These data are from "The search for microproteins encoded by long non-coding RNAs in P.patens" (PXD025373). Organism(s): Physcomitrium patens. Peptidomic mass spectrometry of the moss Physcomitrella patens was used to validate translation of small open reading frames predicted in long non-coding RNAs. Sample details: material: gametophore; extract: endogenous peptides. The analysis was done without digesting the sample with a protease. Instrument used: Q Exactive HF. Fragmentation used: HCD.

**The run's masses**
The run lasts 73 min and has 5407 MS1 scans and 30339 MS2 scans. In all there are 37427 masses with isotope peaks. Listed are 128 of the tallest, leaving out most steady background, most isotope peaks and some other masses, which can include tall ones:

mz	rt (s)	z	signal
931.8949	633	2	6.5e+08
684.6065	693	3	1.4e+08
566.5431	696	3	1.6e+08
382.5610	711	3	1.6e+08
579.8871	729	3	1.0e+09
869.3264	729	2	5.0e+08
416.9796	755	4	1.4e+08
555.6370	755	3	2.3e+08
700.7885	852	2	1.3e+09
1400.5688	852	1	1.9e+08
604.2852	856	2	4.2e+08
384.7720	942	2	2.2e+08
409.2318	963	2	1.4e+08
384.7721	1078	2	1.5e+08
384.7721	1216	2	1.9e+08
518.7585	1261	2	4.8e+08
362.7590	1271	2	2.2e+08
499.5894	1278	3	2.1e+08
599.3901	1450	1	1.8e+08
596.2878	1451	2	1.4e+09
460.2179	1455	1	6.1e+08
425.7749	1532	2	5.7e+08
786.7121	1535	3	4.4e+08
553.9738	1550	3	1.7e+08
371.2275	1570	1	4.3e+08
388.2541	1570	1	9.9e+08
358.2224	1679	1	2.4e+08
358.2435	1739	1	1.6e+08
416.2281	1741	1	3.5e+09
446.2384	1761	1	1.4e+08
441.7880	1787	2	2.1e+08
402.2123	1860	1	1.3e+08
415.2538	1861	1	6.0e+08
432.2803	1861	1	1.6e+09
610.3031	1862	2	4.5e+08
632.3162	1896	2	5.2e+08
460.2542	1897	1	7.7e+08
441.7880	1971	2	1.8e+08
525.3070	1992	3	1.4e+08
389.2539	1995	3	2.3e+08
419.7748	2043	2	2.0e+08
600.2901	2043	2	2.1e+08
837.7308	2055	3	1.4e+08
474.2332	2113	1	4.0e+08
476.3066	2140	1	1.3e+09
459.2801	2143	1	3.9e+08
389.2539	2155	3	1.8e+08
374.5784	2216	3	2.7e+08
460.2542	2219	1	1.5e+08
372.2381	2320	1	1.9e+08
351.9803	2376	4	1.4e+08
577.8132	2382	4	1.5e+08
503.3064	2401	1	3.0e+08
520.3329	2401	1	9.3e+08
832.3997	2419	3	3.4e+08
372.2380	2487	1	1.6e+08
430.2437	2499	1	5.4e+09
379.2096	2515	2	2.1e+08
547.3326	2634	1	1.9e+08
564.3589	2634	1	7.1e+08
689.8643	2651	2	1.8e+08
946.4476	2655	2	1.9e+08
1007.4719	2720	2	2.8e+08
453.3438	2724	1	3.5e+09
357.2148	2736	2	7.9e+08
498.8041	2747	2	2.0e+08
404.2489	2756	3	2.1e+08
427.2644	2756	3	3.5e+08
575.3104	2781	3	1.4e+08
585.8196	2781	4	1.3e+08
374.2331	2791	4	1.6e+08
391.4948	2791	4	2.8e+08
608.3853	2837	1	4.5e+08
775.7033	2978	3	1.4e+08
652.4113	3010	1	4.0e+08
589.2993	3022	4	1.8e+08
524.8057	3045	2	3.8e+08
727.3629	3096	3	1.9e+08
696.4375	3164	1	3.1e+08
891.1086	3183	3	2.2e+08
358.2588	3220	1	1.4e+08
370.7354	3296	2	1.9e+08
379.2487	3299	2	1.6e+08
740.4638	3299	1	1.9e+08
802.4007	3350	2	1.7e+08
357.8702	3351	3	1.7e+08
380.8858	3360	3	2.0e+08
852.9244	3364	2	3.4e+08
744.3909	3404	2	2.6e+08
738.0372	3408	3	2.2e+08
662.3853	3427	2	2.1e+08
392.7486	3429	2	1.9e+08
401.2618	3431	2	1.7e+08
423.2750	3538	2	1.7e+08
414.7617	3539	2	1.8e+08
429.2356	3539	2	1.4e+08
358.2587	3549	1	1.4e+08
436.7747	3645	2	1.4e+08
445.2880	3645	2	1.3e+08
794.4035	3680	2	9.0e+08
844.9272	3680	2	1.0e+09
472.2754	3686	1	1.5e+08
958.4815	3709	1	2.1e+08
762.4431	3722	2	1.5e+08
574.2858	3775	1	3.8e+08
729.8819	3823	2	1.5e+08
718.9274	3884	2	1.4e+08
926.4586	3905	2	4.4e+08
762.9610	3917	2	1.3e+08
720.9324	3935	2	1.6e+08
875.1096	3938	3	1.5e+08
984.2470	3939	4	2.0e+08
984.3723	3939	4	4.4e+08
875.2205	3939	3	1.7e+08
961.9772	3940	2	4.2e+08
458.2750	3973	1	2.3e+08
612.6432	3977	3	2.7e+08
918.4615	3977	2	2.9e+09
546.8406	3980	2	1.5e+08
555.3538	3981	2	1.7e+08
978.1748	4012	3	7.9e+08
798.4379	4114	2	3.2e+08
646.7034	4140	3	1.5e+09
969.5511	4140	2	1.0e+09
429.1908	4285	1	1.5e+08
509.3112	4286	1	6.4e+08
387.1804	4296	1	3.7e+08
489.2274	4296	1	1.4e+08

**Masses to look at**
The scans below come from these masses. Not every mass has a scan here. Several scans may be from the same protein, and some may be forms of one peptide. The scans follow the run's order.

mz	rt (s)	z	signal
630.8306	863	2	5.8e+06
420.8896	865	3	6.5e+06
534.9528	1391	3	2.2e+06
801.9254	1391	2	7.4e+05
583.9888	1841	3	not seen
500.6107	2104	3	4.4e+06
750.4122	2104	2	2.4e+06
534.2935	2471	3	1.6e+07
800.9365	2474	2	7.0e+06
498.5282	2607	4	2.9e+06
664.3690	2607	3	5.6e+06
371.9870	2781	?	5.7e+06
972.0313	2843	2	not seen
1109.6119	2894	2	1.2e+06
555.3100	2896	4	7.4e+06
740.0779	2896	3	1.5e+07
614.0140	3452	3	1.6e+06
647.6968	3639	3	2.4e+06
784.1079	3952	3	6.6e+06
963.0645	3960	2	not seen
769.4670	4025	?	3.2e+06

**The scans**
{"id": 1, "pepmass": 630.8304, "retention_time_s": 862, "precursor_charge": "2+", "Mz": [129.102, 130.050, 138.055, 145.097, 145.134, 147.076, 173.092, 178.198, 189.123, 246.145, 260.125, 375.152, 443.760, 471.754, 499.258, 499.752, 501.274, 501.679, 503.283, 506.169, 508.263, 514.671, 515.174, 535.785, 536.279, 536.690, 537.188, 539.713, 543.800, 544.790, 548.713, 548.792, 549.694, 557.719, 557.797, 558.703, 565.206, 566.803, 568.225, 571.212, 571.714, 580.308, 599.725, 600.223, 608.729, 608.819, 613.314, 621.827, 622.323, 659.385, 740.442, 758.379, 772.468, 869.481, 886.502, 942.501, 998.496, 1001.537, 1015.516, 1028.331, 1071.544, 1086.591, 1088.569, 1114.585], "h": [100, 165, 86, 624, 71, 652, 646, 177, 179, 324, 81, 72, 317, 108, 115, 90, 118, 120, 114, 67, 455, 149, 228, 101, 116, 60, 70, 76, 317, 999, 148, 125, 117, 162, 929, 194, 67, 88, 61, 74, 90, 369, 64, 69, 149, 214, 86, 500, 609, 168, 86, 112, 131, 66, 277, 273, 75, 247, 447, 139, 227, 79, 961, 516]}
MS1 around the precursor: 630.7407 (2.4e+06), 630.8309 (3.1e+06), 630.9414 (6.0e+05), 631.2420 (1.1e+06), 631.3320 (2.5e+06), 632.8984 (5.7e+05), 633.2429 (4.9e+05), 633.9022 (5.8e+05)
Best match: TASDNLRKEVQ
Estimated confidence: almost certain, 99%
Ions assigned: 544.790 = y9++, 1088.569 = y9, 557.797 = b10++, 147.076 = y1, 173.092 = b2, 145.097 = a2, 622.323 = parent-NH3++, 1114.585 = b10, 621.827 = parent-H2O++, 508.263 = b9++, 1015.516 = b9, 580.308 = y10++, 246.145 = y2, 443.760 = y7++, 1001.537 = y8, 1071.544 = y9-NH3, 659.385 = y5, 130.050 = y1-NH3, 772.468 = y6, 548.792 = b10-H2O++, 501.274 = y8++, 536.279 = y9-NH3++, 499.258 = b9-H2O++, 503.283 = y4, 758.379 = b7, 535.785 = y9-H2O++, 499.752 = b9-NH3++, 260.125 = b3, 1086.591 = a10, 998.496 = b9-NH3, 375.152 = b4, 869.481 = y7-NH3

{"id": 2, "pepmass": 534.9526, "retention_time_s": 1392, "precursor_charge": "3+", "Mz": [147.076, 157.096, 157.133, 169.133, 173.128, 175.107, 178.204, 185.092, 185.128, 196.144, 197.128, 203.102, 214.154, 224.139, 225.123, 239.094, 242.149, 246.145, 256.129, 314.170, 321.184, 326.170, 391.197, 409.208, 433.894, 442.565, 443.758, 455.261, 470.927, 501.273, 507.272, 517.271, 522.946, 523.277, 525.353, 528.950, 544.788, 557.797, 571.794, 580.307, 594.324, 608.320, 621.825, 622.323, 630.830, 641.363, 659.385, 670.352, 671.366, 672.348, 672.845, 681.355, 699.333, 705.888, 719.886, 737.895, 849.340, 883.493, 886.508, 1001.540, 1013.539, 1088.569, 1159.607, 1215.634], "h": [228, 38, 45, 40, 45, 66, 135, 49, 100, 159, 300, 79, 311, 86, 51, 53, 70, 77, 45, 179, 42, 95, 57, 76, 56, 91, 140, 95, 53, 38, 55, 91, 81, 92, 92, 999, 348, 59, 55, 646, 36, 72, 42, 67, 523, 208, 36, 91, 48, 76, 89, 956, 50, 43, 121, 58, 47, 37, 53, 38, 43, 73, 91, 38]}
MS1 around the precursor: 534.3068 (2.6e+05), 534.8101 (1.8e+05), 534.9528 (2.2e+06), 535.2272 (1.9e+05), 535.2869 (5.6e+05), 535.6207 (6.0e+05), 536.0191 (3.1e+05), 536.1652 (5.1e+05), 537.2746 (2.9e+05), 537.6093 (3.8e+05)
Relative to scan 1, this peptide measures about 342.19 Da heavier. The peaks in common include scan 1's y2, y5, y7++, y8, y8++, y9, y9++ and y10++.
Best match: QITTASDNLRKEVQ
Estimated confidence: almost certain, 99%
Ions assigned: 528.950 = parent-H2O+++, 681.355 = y12++, 580.307 = y10++, 630.830 = y11++, 544.788 = y9++, 214.154 = a2, 147.076 = y1, 443.758 = y7++, 719.886 = b13-H2O++, 326.170 = b3-NH3, 670.352 = b12-H2O++, 1159.607 = y10, 672.845 = y12-NH3++, 224.139 = b2-H2O, 203.102 = TT internal, 246.145 = y2, 672.348 = y12-H2O++, 1088.569 = y9, 242.149 = b2, 622.323 = y11-NH3++, 175.107 = TT-CO internal, 737.895 = y13++, 571.794 = y10-NH3++, 886.508 = y7, 225.123 = b2-NH3, 699.333 = b7-H2O, 185.092 = TT-H2O internal, 621.825 = y11-H2O++, 501.273 = y8++, 1001.540 = y8, 659.385 = y5

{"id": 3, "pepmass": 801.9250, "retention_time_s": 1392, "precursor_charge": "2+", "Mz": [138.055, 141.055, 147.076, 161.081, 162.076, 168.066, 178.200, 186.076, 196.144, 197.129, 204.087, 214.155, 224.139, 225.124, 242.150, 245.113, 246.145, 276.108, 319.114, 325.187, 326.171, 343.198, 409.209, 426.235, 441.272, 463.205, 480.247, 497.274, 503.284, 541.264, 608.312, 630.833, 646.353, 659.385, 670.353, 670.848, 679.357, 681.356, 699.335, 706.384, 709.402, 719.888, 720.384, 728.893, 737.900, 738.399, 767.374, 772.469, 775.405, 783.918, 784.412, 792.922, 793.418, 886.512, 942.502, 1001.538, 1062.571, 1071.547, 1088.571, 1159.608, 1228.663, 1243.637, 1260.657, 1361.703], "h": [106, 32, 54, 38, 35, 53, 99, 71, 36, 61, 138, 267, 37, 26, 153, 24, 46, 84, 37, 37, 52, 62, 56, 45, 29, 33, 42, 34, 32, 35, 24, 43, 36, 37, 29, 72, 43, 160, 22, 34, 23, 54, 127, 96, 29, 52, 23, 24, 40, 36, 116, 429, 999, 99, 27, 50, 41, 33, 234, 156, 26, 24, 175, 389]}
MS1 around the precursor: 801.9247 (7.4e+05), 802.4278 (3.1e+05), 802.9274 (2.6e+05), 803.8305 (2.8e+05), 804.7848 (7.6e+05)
Same neutral mass as scan 2, in a different charge state and at about the same time. Shared peaks include scan 2's y5, y7, y8, y9, y10, y11++, y12++ and y13++.
Best match: QITTASDNLRKEVQ
Estimated confidence: almost certain, 99%
Ions assigned: 793.418 = parent-NH3++, 792.922 = parent-H2O++, 1361.703 = y12, 214.155 = a2, 1088.571 = y9, 1260.657 = y11, 681.356 = y12++, 1159.608 = y10, 242.150 = b2, 720.384 = b13-NH3++, 886.512 = y7, 728.893 = b13++, 670.848 = b12-NH3++, 343.198 = b3, 147.076 = y1, 719.888 = b13-H2O++, 326.171 = b3-NH3, 1001.538 = y8, 246.145 = y2, 426.235 = b4-H2O, 630.833 = y11++, 679.357 = b12++, 659.385 = y5, 224.139 = b2-H2O, 325.187 = b3-H2O, 497.274 = b5-H2O, 1071.547 = y9-NH3, 503.284 = y4, 670.353 = b12-H2O++, 737.900 = y13++, 225.124 = b2-NH3, 1228.663 = b11, 1243.637 = y11-NH3, 772.469 = y6, 699.335 = b7-H2O

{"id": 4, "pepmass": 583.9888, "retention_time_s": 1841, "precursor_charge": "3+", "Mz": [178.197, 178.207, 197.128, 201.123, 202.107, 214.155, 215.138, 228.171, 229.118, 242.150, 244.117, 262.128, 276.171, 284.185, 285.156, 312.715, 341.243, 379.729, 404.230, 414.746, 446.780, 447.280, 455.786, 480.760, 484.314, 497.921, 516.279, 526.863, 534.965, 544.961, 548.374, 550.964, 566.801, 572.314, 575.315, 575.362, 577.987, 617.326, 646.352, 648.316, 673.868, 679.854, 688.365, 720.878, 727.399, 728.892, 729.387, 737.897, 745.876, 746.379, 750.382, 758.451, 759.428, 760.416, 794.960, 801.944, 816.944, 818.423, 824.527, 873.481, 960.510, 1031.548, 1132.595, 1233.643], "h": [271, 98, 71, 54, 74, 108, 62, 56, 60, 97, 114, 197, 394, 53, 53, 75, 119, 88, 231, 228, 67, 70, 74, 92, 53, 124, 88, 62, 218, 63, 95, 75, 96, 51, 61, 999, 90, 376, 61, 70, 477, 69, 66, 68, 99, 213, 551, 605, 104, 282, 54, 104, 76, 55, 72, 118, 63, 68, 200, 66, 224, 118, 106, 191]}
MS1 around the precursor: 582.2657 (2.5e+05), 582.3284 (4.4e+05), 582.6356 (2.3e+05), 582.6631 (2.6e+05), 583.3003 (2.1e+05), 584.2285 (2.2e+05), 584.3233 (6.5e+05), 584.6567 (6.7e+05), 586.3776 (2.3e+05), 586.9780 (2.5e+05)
Best match: FKQITTASDNLRKEV
Estimated confidence: almost certain, 99%
Ions assigned: 737.897 = y13++, 729.387 = y13-NH3++, 673.868 = y12++, 276.171 = b2, 617.326 = y11++, 404.230 = b3, 960.510 = y8, 534.965 = y14+++, 728.892 = y13-H2O++, 1233.643 = y11, 1031.548 = y9, 801.944 = y14++, 214.155 = QI-CO internal, 1132.595 = y10, 758.451 = y6, 242.150 = QI internal, 566.801 = y10++, 480.760 = y8++, 577.987 = parent-H2O+++, 516.279 = y9++, 379.729 = y6++, 197.128 = IT-H2O internal, 679.854 = b12-NH3++, 688.365 = b12++, 873.481 = y7, 816.944 = b14++, 215.138 = IT internal, 229.118 = y2-H2O

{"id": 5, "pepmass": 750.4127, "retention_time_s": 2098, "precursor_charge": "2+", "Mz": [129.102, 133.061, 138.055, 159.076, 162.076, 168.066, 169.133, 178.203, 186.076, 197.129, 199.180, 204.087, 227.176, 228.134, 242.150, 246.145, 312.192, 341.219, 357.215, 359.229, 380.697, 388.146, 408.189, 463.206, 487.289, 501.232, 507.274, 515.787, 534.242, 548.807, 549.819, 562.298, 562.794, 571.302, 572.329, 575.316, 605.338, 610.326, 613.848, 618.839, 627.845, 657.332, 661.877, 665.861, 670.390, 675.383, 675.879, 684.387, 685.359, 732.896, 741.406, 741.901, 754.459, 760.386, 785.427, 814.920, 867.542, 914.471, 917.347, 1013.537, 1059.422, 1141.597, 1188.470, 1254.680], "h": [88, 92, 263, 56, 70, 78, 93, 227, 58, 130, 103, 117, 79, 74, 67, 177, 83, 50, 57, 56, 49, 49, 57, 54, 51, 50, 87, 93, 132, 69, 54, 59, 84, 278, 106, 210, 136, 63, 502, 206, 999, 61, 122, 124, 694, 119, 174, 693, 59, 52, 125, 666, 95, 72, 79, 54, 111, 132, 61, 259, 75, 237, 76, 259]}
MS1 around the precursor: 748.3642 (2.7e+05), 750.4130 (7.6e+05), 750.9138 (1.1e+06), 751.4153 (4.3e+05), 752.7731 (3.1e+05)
Best match: ASDNLRKEVQLIN
Estimated confidence: almost certain, 99%
Ions assigned: 627.845 = b11++, 684.387 = b12++, 741.901 = parent-NH3++, 571.302 = b10++, 1013.537 = b9, 1254.680 = b11, 1141.597 = b10, 618.839 = b11-H2O++, 246.145 = y2, 675.879 = b12-NH3++, 914.471 = b8, 741.406 = parent-H2O++, 675.383 = b12-H2O++, 199.180 = LI-CO internal, 133.061 = y1, 507.274 = b9++, 562.794 = b10-NH3++, 227.176 = LI internal, 785.427 = b7, 228.134 = y2-H2O, 242.150 = QL internal, 657.332 = b6, 562.298 = b10-H2O++, 357.215 = KEV internal, 159.076 = b2, 359.229 = y3, 487.289 = y4, 341.219 = y3-H2O, 501.232 = b5, 388.146 = b4

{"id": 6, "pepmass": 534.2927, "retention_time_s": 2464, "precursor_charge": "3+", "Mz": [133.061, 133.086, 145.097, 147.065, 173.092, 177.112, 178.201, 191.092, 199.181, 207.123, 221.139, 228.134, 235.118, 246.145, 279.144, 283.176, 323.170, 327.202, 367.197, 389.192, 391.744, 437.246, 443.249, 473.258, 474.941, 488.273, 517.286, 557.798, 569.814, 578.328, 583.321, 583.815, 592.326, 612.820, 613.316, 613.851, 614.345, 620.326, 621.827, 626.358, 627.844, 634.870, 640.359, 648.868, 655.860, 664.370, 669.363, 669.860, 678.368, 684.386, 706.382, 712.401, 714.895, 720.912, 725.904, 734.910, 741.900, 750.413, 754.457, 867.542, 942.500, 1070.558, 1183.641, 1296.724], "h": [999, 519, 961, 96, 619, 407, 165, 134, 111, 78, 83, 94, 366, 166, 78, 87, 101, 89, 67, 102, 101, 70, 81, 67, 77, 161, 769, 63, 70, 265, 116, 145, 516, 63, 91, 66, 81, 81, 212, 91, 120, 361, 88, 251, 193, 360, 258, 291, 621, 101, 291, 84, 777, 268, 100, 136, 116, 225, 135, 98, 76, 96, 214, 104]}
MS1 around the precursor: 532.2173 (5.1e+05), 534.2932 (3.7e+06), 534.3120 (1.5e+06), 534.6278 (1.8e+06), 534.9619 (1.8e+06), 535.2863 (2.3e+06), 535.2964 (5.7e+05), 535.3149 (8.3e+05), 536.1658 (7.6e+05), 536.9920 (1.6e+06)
Relative to scan 5, the neutral mass is about 101.05 Da heavier. The peaks in common include scan 5's y1 and y2. Moved by the same mass, divided by the ion's charge: that scan's b9++ to 557.798 (b10++ here), b10++ to 621.827 (b11++ here), b11++ to 678.368 (b12++ here), b12++ to 734.910 (b13++ here).
Best match: TASDNLRKEVQLIN
Estimated confidence: highly likely, 90%
Ions assigned: 133.061 = y1, 145.097 = a2, 714.895 = y12++, 678.368 = b12++, 173.092 = b2, 706.382 = y12-NH3++, 669.860 = b12-NH3++, 669.363 = b12-H2O++, 750.413 = y13++, 621.827 = b11++, 246.145 = y2, 734.910 = b13++, 741.900 = y13-NH3++, 725.904 = b13-H2O++, 228.134 = y2-H2O, 613.316 = b11-NH3++, 557.798 = b10++, 612.820 = b11-H2O++

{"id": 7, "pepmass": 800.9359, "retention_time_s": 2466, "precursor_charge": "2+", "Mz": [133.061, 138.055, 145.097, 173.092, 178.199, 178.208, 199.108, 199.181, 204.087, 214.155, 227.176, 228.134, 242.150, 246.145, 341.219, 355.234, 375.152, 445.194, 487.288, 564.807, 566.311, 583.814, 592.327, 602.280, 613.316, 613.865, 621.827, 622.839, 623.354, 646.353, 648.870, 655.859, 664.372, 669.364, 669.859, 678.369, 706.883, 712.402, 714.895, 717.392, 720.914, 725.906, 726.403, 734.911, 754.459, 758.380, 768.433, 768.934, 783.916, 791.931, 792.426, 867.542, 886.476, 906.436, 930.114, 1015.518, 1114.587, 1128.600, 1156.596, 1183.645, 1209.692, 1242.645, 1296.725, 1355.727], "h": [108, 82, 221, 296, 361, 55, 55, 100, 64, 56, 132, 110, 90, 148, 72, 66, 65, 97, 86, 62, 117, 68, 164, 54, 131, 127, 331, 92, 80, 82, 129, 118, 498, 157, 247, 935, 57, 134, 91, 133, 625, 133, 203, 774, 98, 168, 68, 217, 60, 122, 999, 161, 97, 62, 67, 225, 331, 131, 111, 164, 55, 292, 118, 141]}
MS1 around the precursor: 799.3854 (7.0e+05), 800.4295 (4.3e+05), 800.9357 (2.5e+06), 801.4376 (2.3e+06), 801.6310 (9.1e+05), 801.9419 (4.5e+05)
The same neutral mass as scan 6, in a different charge state and at about the same time. Recurring here: scan 6's b2, b11++, b12++, b13++, y1, y2 and y12++.
Best match: TASDNLRKEVQLIN
Estimated confidence: almost certain, 99%
Ions assigned: 792.426 = parent-NH3++, 678.369 = b12++, 734.911 = b13++, 621.827 = b11++, 1114.587 = b10, 173.092 = b2, 1242.645 = b11, 669.859 = b12-NH3++, 1015.518 = b9, 145.097 = a2, 726.403 = b13-NH3++, 758.380 = b7, 669.364 = b12-H2O++, 246.145 = y2, 1355.727 = b12, 725.906 = b13-H2O++, 227.176 = LI internal, 613.316 = b11-NH3++, 613.865 = y10++, 791.931 = parent-H2O++, 228.134 = y2-H2O, 133.061 = y1, 199.181 = LI-CO internal, 886.476 = b8, 714.895 = y12++, 242.150 = QL internal, 487.288 = y4, 341.219 = y3-H2O, 355.234 = QLI internal, 375.152 = b4, 214.155 = QL-CO internal, 1209.692 = y10-NH3, 602.280 = b6

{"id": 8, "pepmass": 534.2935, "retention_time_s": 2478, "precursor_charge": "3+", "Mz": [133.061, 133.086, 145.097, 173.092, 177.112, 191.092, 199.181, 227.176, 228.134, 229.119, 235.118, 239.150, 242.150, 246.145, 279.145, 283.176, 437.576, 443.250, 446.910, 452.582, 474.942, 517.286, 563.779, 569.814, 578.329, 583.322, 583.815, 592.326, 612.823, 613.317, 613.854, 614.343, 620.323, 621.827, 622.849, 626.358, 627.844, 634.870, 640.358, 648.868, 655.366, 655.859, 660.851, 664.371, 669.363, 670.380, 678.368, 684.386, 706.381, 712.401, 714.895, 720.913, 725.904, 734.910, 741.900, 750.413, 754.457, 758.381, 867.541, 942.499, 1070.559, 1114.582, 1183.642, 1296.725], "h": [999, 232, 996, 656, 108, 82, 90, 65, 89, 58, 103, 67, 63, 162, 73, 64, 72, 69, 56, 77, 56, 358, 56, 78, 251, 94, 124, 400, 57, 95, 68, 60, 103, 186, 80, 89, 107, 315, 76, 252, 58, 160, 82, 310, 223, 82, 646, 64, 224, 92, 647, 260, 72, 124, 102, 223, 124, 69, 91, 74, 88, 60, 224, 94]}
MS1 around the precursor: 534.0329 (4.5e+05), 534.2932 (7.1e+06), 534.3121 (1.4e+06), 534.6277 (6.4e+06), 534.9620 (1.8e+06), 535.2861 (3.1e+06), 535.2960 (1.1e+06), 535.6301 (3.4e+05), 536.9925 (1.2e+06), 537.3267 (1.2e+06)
Same neutral mass as scan 7, in a different charge state and at about the same time. Shared peaks include that scan's b7, b10, b11++, b12++, b13++, y1, y2 and y12++.
Best match: TASDNLRKEVQLIN
Estimated confidence: almost certain, 99%
Ions assigned: 133.061 = y1, 145.097 = a2, 173.092 = b2, 714.895 = y12++, 678.368 = b12++, 706.381 = y12-NH3++, 750.413 = y13++, 669.363 = b12-H2O++, 621.827 = b11++, 246.145 = y2, 734.910 = b13++, 741.900 = y13-NH3++, 613.317 = b11-NH3++, 199.181 = LI-CO internal, 228.134 = y2-H2O, 725.904 = b13-H2O++, 758.381 = b7, 227.176 = LI internal, 242.150 = QL internal, 1114.582 = b10, 229.119 = y2-NH3, 612.823 = b11-H2O++

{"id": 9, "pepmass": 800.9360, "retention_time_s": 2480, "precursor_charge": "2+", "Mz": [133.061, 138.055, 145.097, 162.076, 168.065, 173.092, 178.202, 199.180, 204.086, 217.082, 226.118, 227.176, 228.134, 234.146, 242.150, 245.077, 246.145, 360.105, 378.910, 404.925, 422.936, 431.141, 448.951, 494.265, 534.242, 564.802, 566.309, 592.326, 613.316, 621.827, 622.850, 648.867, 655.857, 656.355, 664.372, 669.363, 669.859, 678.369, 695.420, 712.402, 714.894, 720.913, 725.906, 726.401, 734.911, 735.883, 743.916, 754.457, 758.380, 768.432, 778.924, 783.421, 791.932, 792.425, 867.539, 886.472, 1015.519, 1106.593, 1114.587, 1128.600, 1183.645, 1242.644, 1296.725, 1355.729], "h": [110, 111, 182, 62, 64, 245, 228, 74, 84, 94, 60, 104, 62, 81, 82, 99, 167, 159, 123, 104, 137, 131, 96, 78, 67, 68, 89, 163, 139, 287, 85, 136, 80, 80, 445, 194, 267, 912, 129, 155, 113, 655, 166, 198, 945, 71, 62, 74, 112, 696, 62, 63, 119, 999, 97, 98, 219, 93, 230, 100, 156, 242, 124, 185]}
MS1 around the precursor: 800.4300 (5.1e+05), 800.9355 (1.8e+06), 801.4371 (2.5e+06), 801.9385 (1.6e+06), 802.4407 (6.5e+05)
The same precursor as scan 7 and at about the same time. The peaks in common include scan 7's b11, b11++, b12, b12++, b13++, y1, y2 and y12++.
Best match: TASDNLRKEVQLIN
Estimated confidence: almost certain, 99%
Ions assigned: 792.425 = parent-NH3++, 734.911 = b13++, 678.369 = b12++, 621.827 = b11++, 669.859 = b12-NH3++, 173.092 = b2, 1242.644 = b11, 1114.587 = b10, 1015.519 = b9, 726.401 = b13-NH3++, 669.363 = b12-H2O++, 1355.729 = b12, 145.097 = a2, 246.145 = y2, 725.906 = b13-H2O++, 613.316 = b11-NH3++, 791.932 = parent-H2O++, 714.894 = y12++, 758.380 = b7, 133.061 = y1, 227.176 = LI internal, 886.472 = b8, 242.150 = QL internal, 199.180 = LI-CO internal, 228.134 = y2-H2O

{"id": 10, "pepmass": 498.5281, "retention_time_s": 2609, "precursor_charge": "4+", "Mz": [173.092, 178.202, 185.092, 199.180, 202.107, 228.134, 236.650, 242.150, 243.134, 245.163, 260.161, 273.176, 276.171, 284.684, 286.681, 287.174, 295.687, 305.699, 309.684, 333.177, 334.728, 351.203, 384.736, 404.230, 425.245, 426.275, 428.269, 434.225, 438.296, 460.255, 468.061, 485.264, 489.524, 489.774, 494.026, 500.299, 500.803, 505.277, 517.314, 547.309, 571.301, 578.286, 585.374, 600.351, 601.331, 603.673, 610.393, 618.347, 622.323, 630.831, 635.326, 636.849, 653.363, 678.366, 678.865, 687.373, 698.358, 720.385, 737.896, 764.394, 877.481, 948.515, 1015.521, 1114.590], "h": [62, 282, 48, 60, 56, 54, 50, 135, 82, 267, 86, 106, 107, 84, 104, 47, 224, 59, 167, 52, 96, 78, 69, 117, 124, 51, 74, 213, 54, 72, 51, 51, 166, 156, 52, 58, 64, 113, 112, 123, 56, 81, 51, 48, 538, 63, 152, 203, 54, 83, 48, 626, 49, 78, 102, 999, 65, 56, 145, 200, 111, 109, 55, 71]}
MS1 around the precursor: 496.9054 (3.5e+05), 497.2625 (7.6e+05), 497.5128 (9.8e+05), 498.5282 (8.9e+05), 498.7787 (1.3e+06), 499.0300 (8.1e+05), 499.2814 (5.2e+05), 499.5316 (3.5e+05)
Against scan 4, this peptide measures about 241.14 Da heavier. Shared peaks include scan 4's b2 and b3. Shifted by that mass, divided by the ion's charge: scan 4's y6++ to 500.299 (y8++ here), y8++ to 601.331 (y10++ here), y9++ to 636.849 (y11++ here), y10++ to 687.373 (y12++ here), y11++ to 737.896 (y13++ here).
Best match: FKQITTASDNLRKEVQL
Estimated confidence: almost certain, 99%
Ions assigned: 687.373 = y12++, 636.849 = y11++, 601.331 = y10++, 309.684 = b5++, 737.896 = y13++, 242.150 = y2-H2O, 404.230 = b3, 517.314 = b4, 877.481 = b8, 276.171 = b2, 678.865 = y12-NH3++, 260.161 = y2, 243.134 = y2-NH3, 678.366 = y12-H2O++, 351.203 = b6-H2O++, 500.803 = y8++ 13C, 173.092 = TA internal, 500.299 = y8++, 228.134 = NL internal, 494.026 = parent-H2O++++, 600.351 = b5-H2O

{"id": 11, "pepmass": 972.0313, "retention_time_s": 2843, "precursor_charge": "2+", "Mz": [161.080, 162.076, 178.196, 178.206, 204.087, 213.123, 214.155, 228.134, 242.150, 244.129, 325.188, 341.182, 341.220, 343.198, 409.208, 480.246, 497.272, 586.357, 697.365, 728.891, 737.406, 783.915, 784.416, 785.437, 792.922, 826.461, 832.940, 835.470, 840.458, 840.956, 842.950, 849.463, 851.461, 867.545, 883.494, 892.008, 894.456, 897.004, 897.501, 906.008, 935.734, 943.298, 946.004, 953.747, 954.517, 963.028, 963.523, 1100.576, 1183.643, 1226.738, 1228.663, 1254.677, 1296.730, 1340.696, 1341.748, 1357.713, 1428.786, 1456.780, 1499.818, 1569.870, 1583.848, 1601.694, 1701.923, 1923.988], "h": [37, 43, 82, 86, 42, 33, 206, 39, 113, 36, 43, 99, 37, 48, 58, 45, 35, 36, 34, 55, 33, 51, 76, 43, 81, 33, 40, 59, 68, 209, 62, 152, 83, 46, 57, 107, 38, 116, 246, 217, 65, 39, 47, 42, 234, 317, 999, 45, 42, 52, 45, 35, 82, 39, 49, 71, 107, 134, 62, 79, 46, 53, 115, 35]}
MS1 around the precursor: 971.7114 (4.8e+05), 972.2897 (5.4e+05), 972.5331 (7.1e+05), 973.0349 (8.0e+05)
Against scan 2, this peptide measures about 340.21 Da heavier. The peaks in common include scan 2's b2. Shifted by that mass: that scan's y2 to 586.357 (y5 here), y7 to 1226.738 (y10 here), y8 to 1341.748 (y11 here), y9 to 1428.786 (y12 here), y10 to 1499.818 (y13 here).
Best match: QITTASDNLRKEVQLIN
Estimated confidence: almost certain, 99%
Ions assigned: 963.523 = parent-NH3++, 963.028 = parent-H2O++, 897.501 = b16-NH3++, 906.008 = b16++, 840.956 = b15-NH3++, 214.155 = a2, 849.463 = b15++, 1456.780 = b13, 897.004 = b16-H2O++, 1701.923 = y15, 242.150 = b2, 1428.786 = y12, 851.461 = y15++, 792.922 = b14++, 784.416 = b14-NH3++, 1357.713 = b12, 840.458 = b15-H2O++, 1499.818 = y13, 842.950 = y15-NH3++, 728.891 = b13++, 1226.738 = y10, 783.915 = b14-H2O++, 1341.748 = y11, 343.198 = b3, 1583.848 = y14-NH3, 1100.576 = b10, 1228.663 = b11, 325.188 = b3-H2O, 1340.696 = b12-NH3, 228.134 = y2-H2O, 341.220 = y3-H2O, 586.357 = y5, 497.272 = b5-H2O, 826.461 = y7-NH3

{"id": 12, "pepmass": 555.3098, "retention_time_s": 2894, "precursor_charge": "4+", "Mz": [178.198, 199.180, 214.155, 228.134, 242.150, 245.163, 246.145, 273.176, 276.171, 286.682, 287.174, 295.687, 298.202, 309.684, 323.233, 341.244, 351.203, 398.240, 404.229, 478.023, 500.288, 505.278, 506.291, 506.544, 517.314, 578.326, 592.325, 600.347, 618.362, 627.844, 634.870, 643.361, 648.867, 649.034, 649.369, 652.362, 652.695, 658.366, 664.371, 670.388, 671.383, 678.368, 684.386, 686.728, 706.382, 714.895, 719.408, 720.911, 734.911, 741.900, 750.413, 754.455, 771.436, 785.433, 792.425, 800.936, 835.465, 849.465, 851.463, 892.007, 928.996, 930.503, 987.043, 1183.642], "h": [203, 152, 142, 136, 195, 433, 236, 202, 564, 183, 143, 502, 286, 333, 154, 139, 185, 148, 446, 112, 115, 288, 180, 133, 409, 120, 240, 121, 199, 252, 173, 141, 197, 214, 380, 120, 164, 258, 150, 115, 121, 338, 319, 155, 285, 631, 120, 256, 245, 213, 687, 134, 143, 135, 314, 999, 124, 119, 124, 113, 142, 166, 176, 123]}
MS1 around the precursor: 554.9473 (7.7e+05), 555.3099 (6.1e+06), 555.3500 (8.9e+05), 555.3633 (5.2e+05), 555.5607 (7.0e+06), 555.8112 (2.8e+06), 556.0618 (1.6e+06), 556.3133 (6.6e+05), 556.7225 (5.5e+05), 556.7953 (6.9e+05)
Compared with scan 10, the neutral mass is about 227.13 Da heavier. Recurring here: scan 10's b2, b3, b4 and b5++. Shifted by that mass, divided by the ion's charge: that scan's y10++ to 714.895 (y12++ here), y11++ to 750.413 (y13++ here), y12++ to 800.936 (y14++ here), y13++ to 851.463 (y15++ here).
Best match: FKQITTASDNLRKEVQLIN
Estimated confidence: almost certain, 99%
Ions assigned: 800.936 = y14++, 750.413 = y13++, 714.895 = y12++, 276.171 = b2, 404.229 = b3, 517.314 = b4, 309.684 = b5++, 792.425 = y14-NH3++, 706.382 = y12-NH3++, 658.366 = b17+++, 246.145 = y2, 741.900 = y13-NH3++, 618.362 = b5, 242.150 = QI internal, 351.203 = b6-H2O++, 987.043 = b17++, 930.503 = b16++, 214.155 = QI-CO internal, 228.134 = y2-H2O, 851.463 = y15++, 600.347 = b5-H2O, 671.383 = y11++, 719.408 = b6, 500.288 = b4-NH3

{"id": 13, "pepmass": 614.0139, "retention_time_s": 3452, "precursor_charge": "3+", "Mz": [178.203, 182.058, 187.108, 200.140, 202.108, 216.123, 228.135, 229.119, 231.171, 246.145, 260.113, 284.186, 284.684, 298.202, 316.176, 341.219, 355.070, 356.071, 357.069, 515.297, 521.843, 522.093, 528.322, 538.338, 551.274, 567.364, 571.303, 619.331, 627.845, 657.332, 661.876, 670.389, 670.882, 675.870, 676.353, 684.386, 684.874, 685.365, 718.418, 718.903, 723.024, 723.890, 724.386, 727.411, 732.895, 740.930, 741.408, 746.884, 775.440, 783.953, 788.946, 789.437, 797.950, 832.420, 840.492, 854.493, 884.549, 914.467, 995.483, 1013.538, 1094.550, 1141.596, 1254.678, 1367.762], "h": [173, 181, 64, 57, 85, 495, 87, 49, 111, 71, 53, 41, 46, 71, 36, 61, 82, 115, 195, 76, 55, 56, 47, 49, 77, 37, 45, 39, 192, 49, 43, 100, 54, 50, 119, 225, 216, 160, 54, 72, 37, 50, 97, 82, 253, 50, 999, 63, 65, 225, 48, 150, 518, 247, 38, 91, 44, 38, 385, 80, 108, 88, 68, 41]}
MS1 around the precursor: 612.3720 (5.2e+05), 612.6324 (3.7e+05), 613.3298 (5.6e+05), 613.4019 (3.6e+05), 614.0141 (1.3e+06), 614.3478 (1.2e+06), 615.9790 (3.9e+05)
Against scan 5, this peptide measures about 340.21 Da heavier. The peaks in common include scan 5's b8, b9, b10, b10++, b11, b11++, b12++ and y2.
Best match: ASDNLRKEVQLINIIN
Estimated confidence: almost certain, 99%
Ions assigned: 741.408 = b13++, 797.950 = b14++, 732.895 = b13-NH3++, 684.386 = b12++, 627.845 = b11++, 789.437 = b14-NH3++, 854.493 = b15++, 1141.596 = b10, 228.135 = y2-H2O, 1013.538 = b9, 246.145 = y2, 1254.678 = b11, 341.219 = y3-H2O, 675.870 = b12-NH3++, 229.119 = y2-NH3, 657.332 = b6, 788.946 = b14-H2O++, 571.303 = b10++, 1367.762 = b12, 619.331 = b11-NH3++, 914.467 = b8

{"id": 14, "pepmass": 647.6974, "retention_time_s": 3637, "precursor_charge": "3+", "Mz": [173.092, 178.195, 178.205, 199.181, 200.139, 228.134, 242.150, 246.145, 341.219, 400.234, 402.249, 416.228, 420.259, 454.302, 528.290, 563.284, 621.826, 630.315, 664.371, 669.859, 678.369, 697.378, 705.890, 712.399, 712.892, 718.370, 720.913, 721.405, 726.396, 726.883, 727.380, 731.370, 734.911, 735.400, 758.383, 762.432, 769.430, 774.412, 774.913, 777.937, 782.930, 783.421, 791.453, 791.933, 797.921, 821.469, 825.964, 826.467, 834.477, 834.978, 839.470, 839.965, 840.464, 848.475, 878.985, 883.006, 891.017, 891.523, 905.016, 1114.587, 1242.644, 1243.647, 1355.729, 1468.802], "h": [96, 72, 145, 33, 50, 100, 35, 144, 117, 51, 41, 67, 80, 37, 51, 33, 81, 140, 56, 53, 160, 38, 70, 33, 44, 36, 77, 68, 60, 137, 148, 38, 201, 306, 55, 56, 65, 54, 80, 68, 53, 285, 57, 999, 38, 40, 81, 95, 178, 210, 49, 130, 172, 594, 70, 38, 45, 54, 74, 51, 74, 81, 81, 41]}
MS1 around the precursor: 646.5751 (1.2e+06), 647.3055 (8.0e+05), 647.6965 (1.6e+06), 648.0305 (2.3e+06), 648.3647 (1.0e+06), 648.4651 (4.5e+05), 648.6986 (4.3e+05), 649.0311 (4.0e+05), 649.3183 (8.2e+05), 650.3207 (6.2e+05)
Relative to scan 13, the neutral mass is about 101.05 Da heavier. The peaks in common include that scan's y2. Shifted by that mass, divided by the ion's charge: scan 13's b6 to 758.383 (b7 here), b9 to 1114.587 (b10 here), b10 to 1242.644 (b11 here), b10++ to 621.826 (b11++ here), b11 to 1355.729 (b12 here).
Best match: TASDNLRKEVQLINIIN
Estimated confidence: almost certain, 99%
Ions assigned: 791.933 = b14++, 848.475 = b15++, 783.421 = b14-NH3++, 734.911 = b13++, 840.464 = b15-NH3++ 13C, 678.369 = b12++, 246.145 = y2, 839.965 = b15-NH3++, 341.219 = y3-H2O, 228.134 = y2-H2O, 173.092 = b2, 621.826 = b11++, 1355.729 = b12, 1243.647 = b11 13C, 905.016 = b16++, 1242.644 = b11, 726.396 = b13-NH3++, 758.383 = b7, 669.859 = b12-NH3++, 782.930 = b14-H2O++, 1114.587 = b10, 839.470 = b15-H2O++, 1468.802 = b13, 454.302 = VQLI internal, 242.150 = QL internal

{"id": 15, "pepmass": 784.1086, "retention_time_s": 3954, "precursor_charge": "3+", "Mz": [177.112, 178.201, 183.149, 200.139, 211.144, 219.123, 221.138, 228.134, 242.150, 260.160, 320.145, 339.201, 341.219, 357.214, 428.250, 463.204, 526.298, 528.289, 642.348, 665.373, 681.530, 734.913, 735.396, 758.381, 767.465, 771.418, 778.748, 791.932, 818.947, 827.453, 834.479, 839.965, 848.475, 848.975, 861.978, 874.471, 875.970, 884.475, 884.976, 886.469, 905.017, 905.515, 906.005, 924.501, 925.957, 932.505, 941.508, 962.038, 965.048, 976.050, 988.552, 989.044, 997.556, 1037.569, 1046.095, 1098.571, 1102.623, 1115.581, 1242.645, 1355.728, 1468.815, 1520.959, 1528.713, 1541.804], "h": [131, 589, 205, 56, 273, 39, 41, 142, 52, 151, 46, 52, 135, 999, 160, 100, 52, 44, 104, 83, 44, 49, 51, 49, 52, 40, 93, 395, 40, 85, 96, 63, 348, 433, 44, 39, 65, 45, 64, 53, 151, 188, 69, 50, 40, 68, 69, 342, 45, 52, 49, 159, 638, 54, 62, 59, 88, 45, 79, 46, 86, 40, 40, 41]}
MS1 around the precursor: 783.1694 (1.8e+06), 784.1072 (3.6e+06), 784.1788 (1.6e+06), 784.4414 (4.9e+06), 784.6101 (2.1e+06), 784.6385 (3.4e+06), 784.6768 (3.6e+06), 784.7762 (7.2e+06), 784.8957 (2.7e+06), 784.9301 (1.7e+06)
Compared with scan 14, the neutral mass is about 409.23 Da heavier. Shared peaks include that scan's b7, b11, b12, b13, b13++, b14++, b15++ and b16++.
Best match: TASDNLRKEVQLINIINAPLQ
Estimated confidence: almost certain, 99%
Ions assigned: 357.214 = y3, 997.556 = b18++, 848.975 = b15++ 13C, 791.932 = b14++, 848.475 = b15++, 962.038 = b17++, 211.144 = PL internal, 183.149 = PL-CO internal, 905.515 = b16++ 13C, 428.250 = y4, 989.044 = b18-NH3++, 905.017 = b16++, 260.160 = y2, 228.134 = NL internal, 341.219 = VQL internal, 1102.623 = b20++, 1468.815 = b13, 1242.645 = b11, 839.965 = b15-NH3++, 200.139 = NL-CO internal, 1037.569 = b19-NH3++, 886.469 = b8, 242.150 = y2-H2O, 339.201 = y3-H2O, 734.913 = b13++, 988.552 = b18-H2O++, 758.381 = b7, 1355.728 = b12

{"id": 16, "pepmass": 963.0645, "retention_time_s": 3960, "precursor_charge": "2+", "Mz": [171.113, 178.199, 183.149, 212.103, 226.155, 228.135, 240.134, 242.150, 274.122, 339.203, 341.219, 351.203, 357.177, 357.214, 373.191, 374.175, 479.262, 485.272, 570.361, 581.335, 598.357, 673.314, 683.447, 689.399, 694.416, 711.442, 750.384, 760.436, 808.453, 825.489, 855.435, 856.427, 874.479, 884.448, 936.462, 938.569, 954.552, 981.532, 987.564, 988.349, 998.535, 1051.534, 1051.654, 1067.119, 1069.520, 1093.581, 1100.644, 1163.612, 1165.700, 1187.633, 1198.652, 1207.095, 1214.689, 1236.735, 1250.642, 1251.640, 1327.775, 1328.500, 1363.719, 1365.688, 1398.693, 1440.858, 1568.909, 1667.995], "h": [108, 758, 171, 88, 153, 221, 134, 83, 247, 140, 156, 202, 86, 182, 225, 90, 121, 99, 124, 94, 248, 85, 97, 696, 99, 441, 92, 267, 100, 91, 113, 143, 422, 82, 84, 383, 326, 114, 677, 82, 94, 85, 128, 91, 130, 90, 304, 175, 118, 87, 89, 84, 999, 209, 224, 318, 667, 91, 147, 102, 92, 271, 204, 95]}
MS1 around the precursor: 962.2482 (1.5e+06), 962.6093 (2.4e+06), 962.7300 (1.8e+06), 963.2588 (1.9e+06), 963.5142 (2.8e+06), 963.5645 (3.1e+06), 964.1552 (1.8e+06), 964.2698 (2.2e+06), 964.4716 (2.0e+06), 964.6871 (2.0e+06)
Best match: KEVQLINIINAPLQGFK
Estimated confidence: almost certain, 99%
Ions assigned: 1214.689 = y11, 689.399 = y6, 987.564 = y9, 1327.775 = y12, 711.442 = b6, 874.479 = y8, 938.569 = b8, 954.552 = parent-NH3++, 1100.644 = y10, 1440.858 = y13, 760.436 = y7, 598.357 = b5, 228.135 = VQ internal, 1236.735 = b11, 1568.909 = y14, 351.203 = y3, 357.214 = b3, 341.219 = VQL internal, 339.203 = b3-H2O, 240.134 = b2-H2O, 1051.654 = b9, 570.361 = a5, 479.262 = y4, 1165.700 = b10, 808.453 = b7-NH3, 485.272 = b4, 694.416 = b6-NH3, 683.447 = a6, 1667.995 = y15, 581.335 = b5-NH3, 825.489 = b7, 357.177 = EVQ internal, 242.150 = QL internal

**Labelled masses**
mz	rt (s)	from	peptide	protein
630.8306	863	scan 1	TASDNLRKEVQ	Uncharacterized protein (A0A2K1JIX3)
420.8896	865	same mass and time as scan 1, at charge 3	TASDNLRKEVQ	Uncharacterized protein (A0A2K1JIX3)
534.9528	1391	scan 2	QITTASDNLRKEVQ	Uncharacterized protein (A0A2K1JIX3)
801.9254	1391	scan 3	QITTASDNLRKEVQ	Uncharacterized protein (A0A2K1JIX3)
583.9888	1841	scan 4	FKQITTASDNLRKEV	Uncharacterized protein (A0A2K1JIX3)
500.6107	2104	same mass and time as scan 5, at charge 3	ASDNLRKEVQLIN	Uncharacterized protein (A0A2K1JIX3)
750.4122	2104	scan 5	ASDNLRKEVQLIN	Uncharacterized protein (A0A2K1JIX3)
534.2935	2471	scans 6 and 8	TASDNLRKEVQLIN	Uncharacterized protein (A0A2K1JIX3)
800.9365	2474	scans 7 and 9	TASDNLRKEVQLIN	Uncharacterized protein (A0A2K1JIX3)
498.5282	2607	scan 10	FKQITTASDNLRKEVQL	Uncharacterized protein (A0A2K1JIX3)
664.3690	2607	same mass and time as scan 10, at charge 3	FKQITTASDNLRKEVQL	Uncharacterized protein (A0A2K1JIX3)
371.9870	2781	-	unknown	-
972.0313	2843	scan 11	QITTASDNLRKEVQLIN	Uncharacterized protein (A0A2K1JIX3)
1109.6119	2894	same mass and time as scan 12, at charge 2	FKQITTASDNLRKEVQLIN	Uncharacterized protein (A0A2K1JIX3)
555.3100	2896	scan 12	FKQITTASDNLRKEVQLIN	Uncharacterized protein (A0A2K1JIX3)
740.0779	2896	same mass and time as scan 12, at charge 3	FKQITTASDNLRKEVQLIN	Uncharacterized protein (A0A2K1JIX3)
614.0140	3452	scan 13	ASDNLRKEVQLINIIN	Uncharacterized protein (A0A2K1JIX3)
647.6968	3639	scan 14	TASDNLRKEVQLINIIN	Uncharacterized protein (A0A2K1JIX3)
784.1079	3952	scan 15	TASDNLRKEVQLINIINAPLQ	Uncharacterized protein (A0A2K1JIX3)
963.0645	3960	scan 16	KEVQLINIINAPLQGFK	Uncharacterized protein (A0A2K1JIX3)
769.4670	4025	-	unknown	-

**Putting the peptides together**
- Scans 1, 2, 3, 4, 5, 6, 7, 8, 9, 10, 11, 12, 13, 14, 15 and 16: 12 peptides of Uncharacterized protein (LOC112291799, A0A2K1JIX3). These scans cover residues 206-234 of its 543 residues.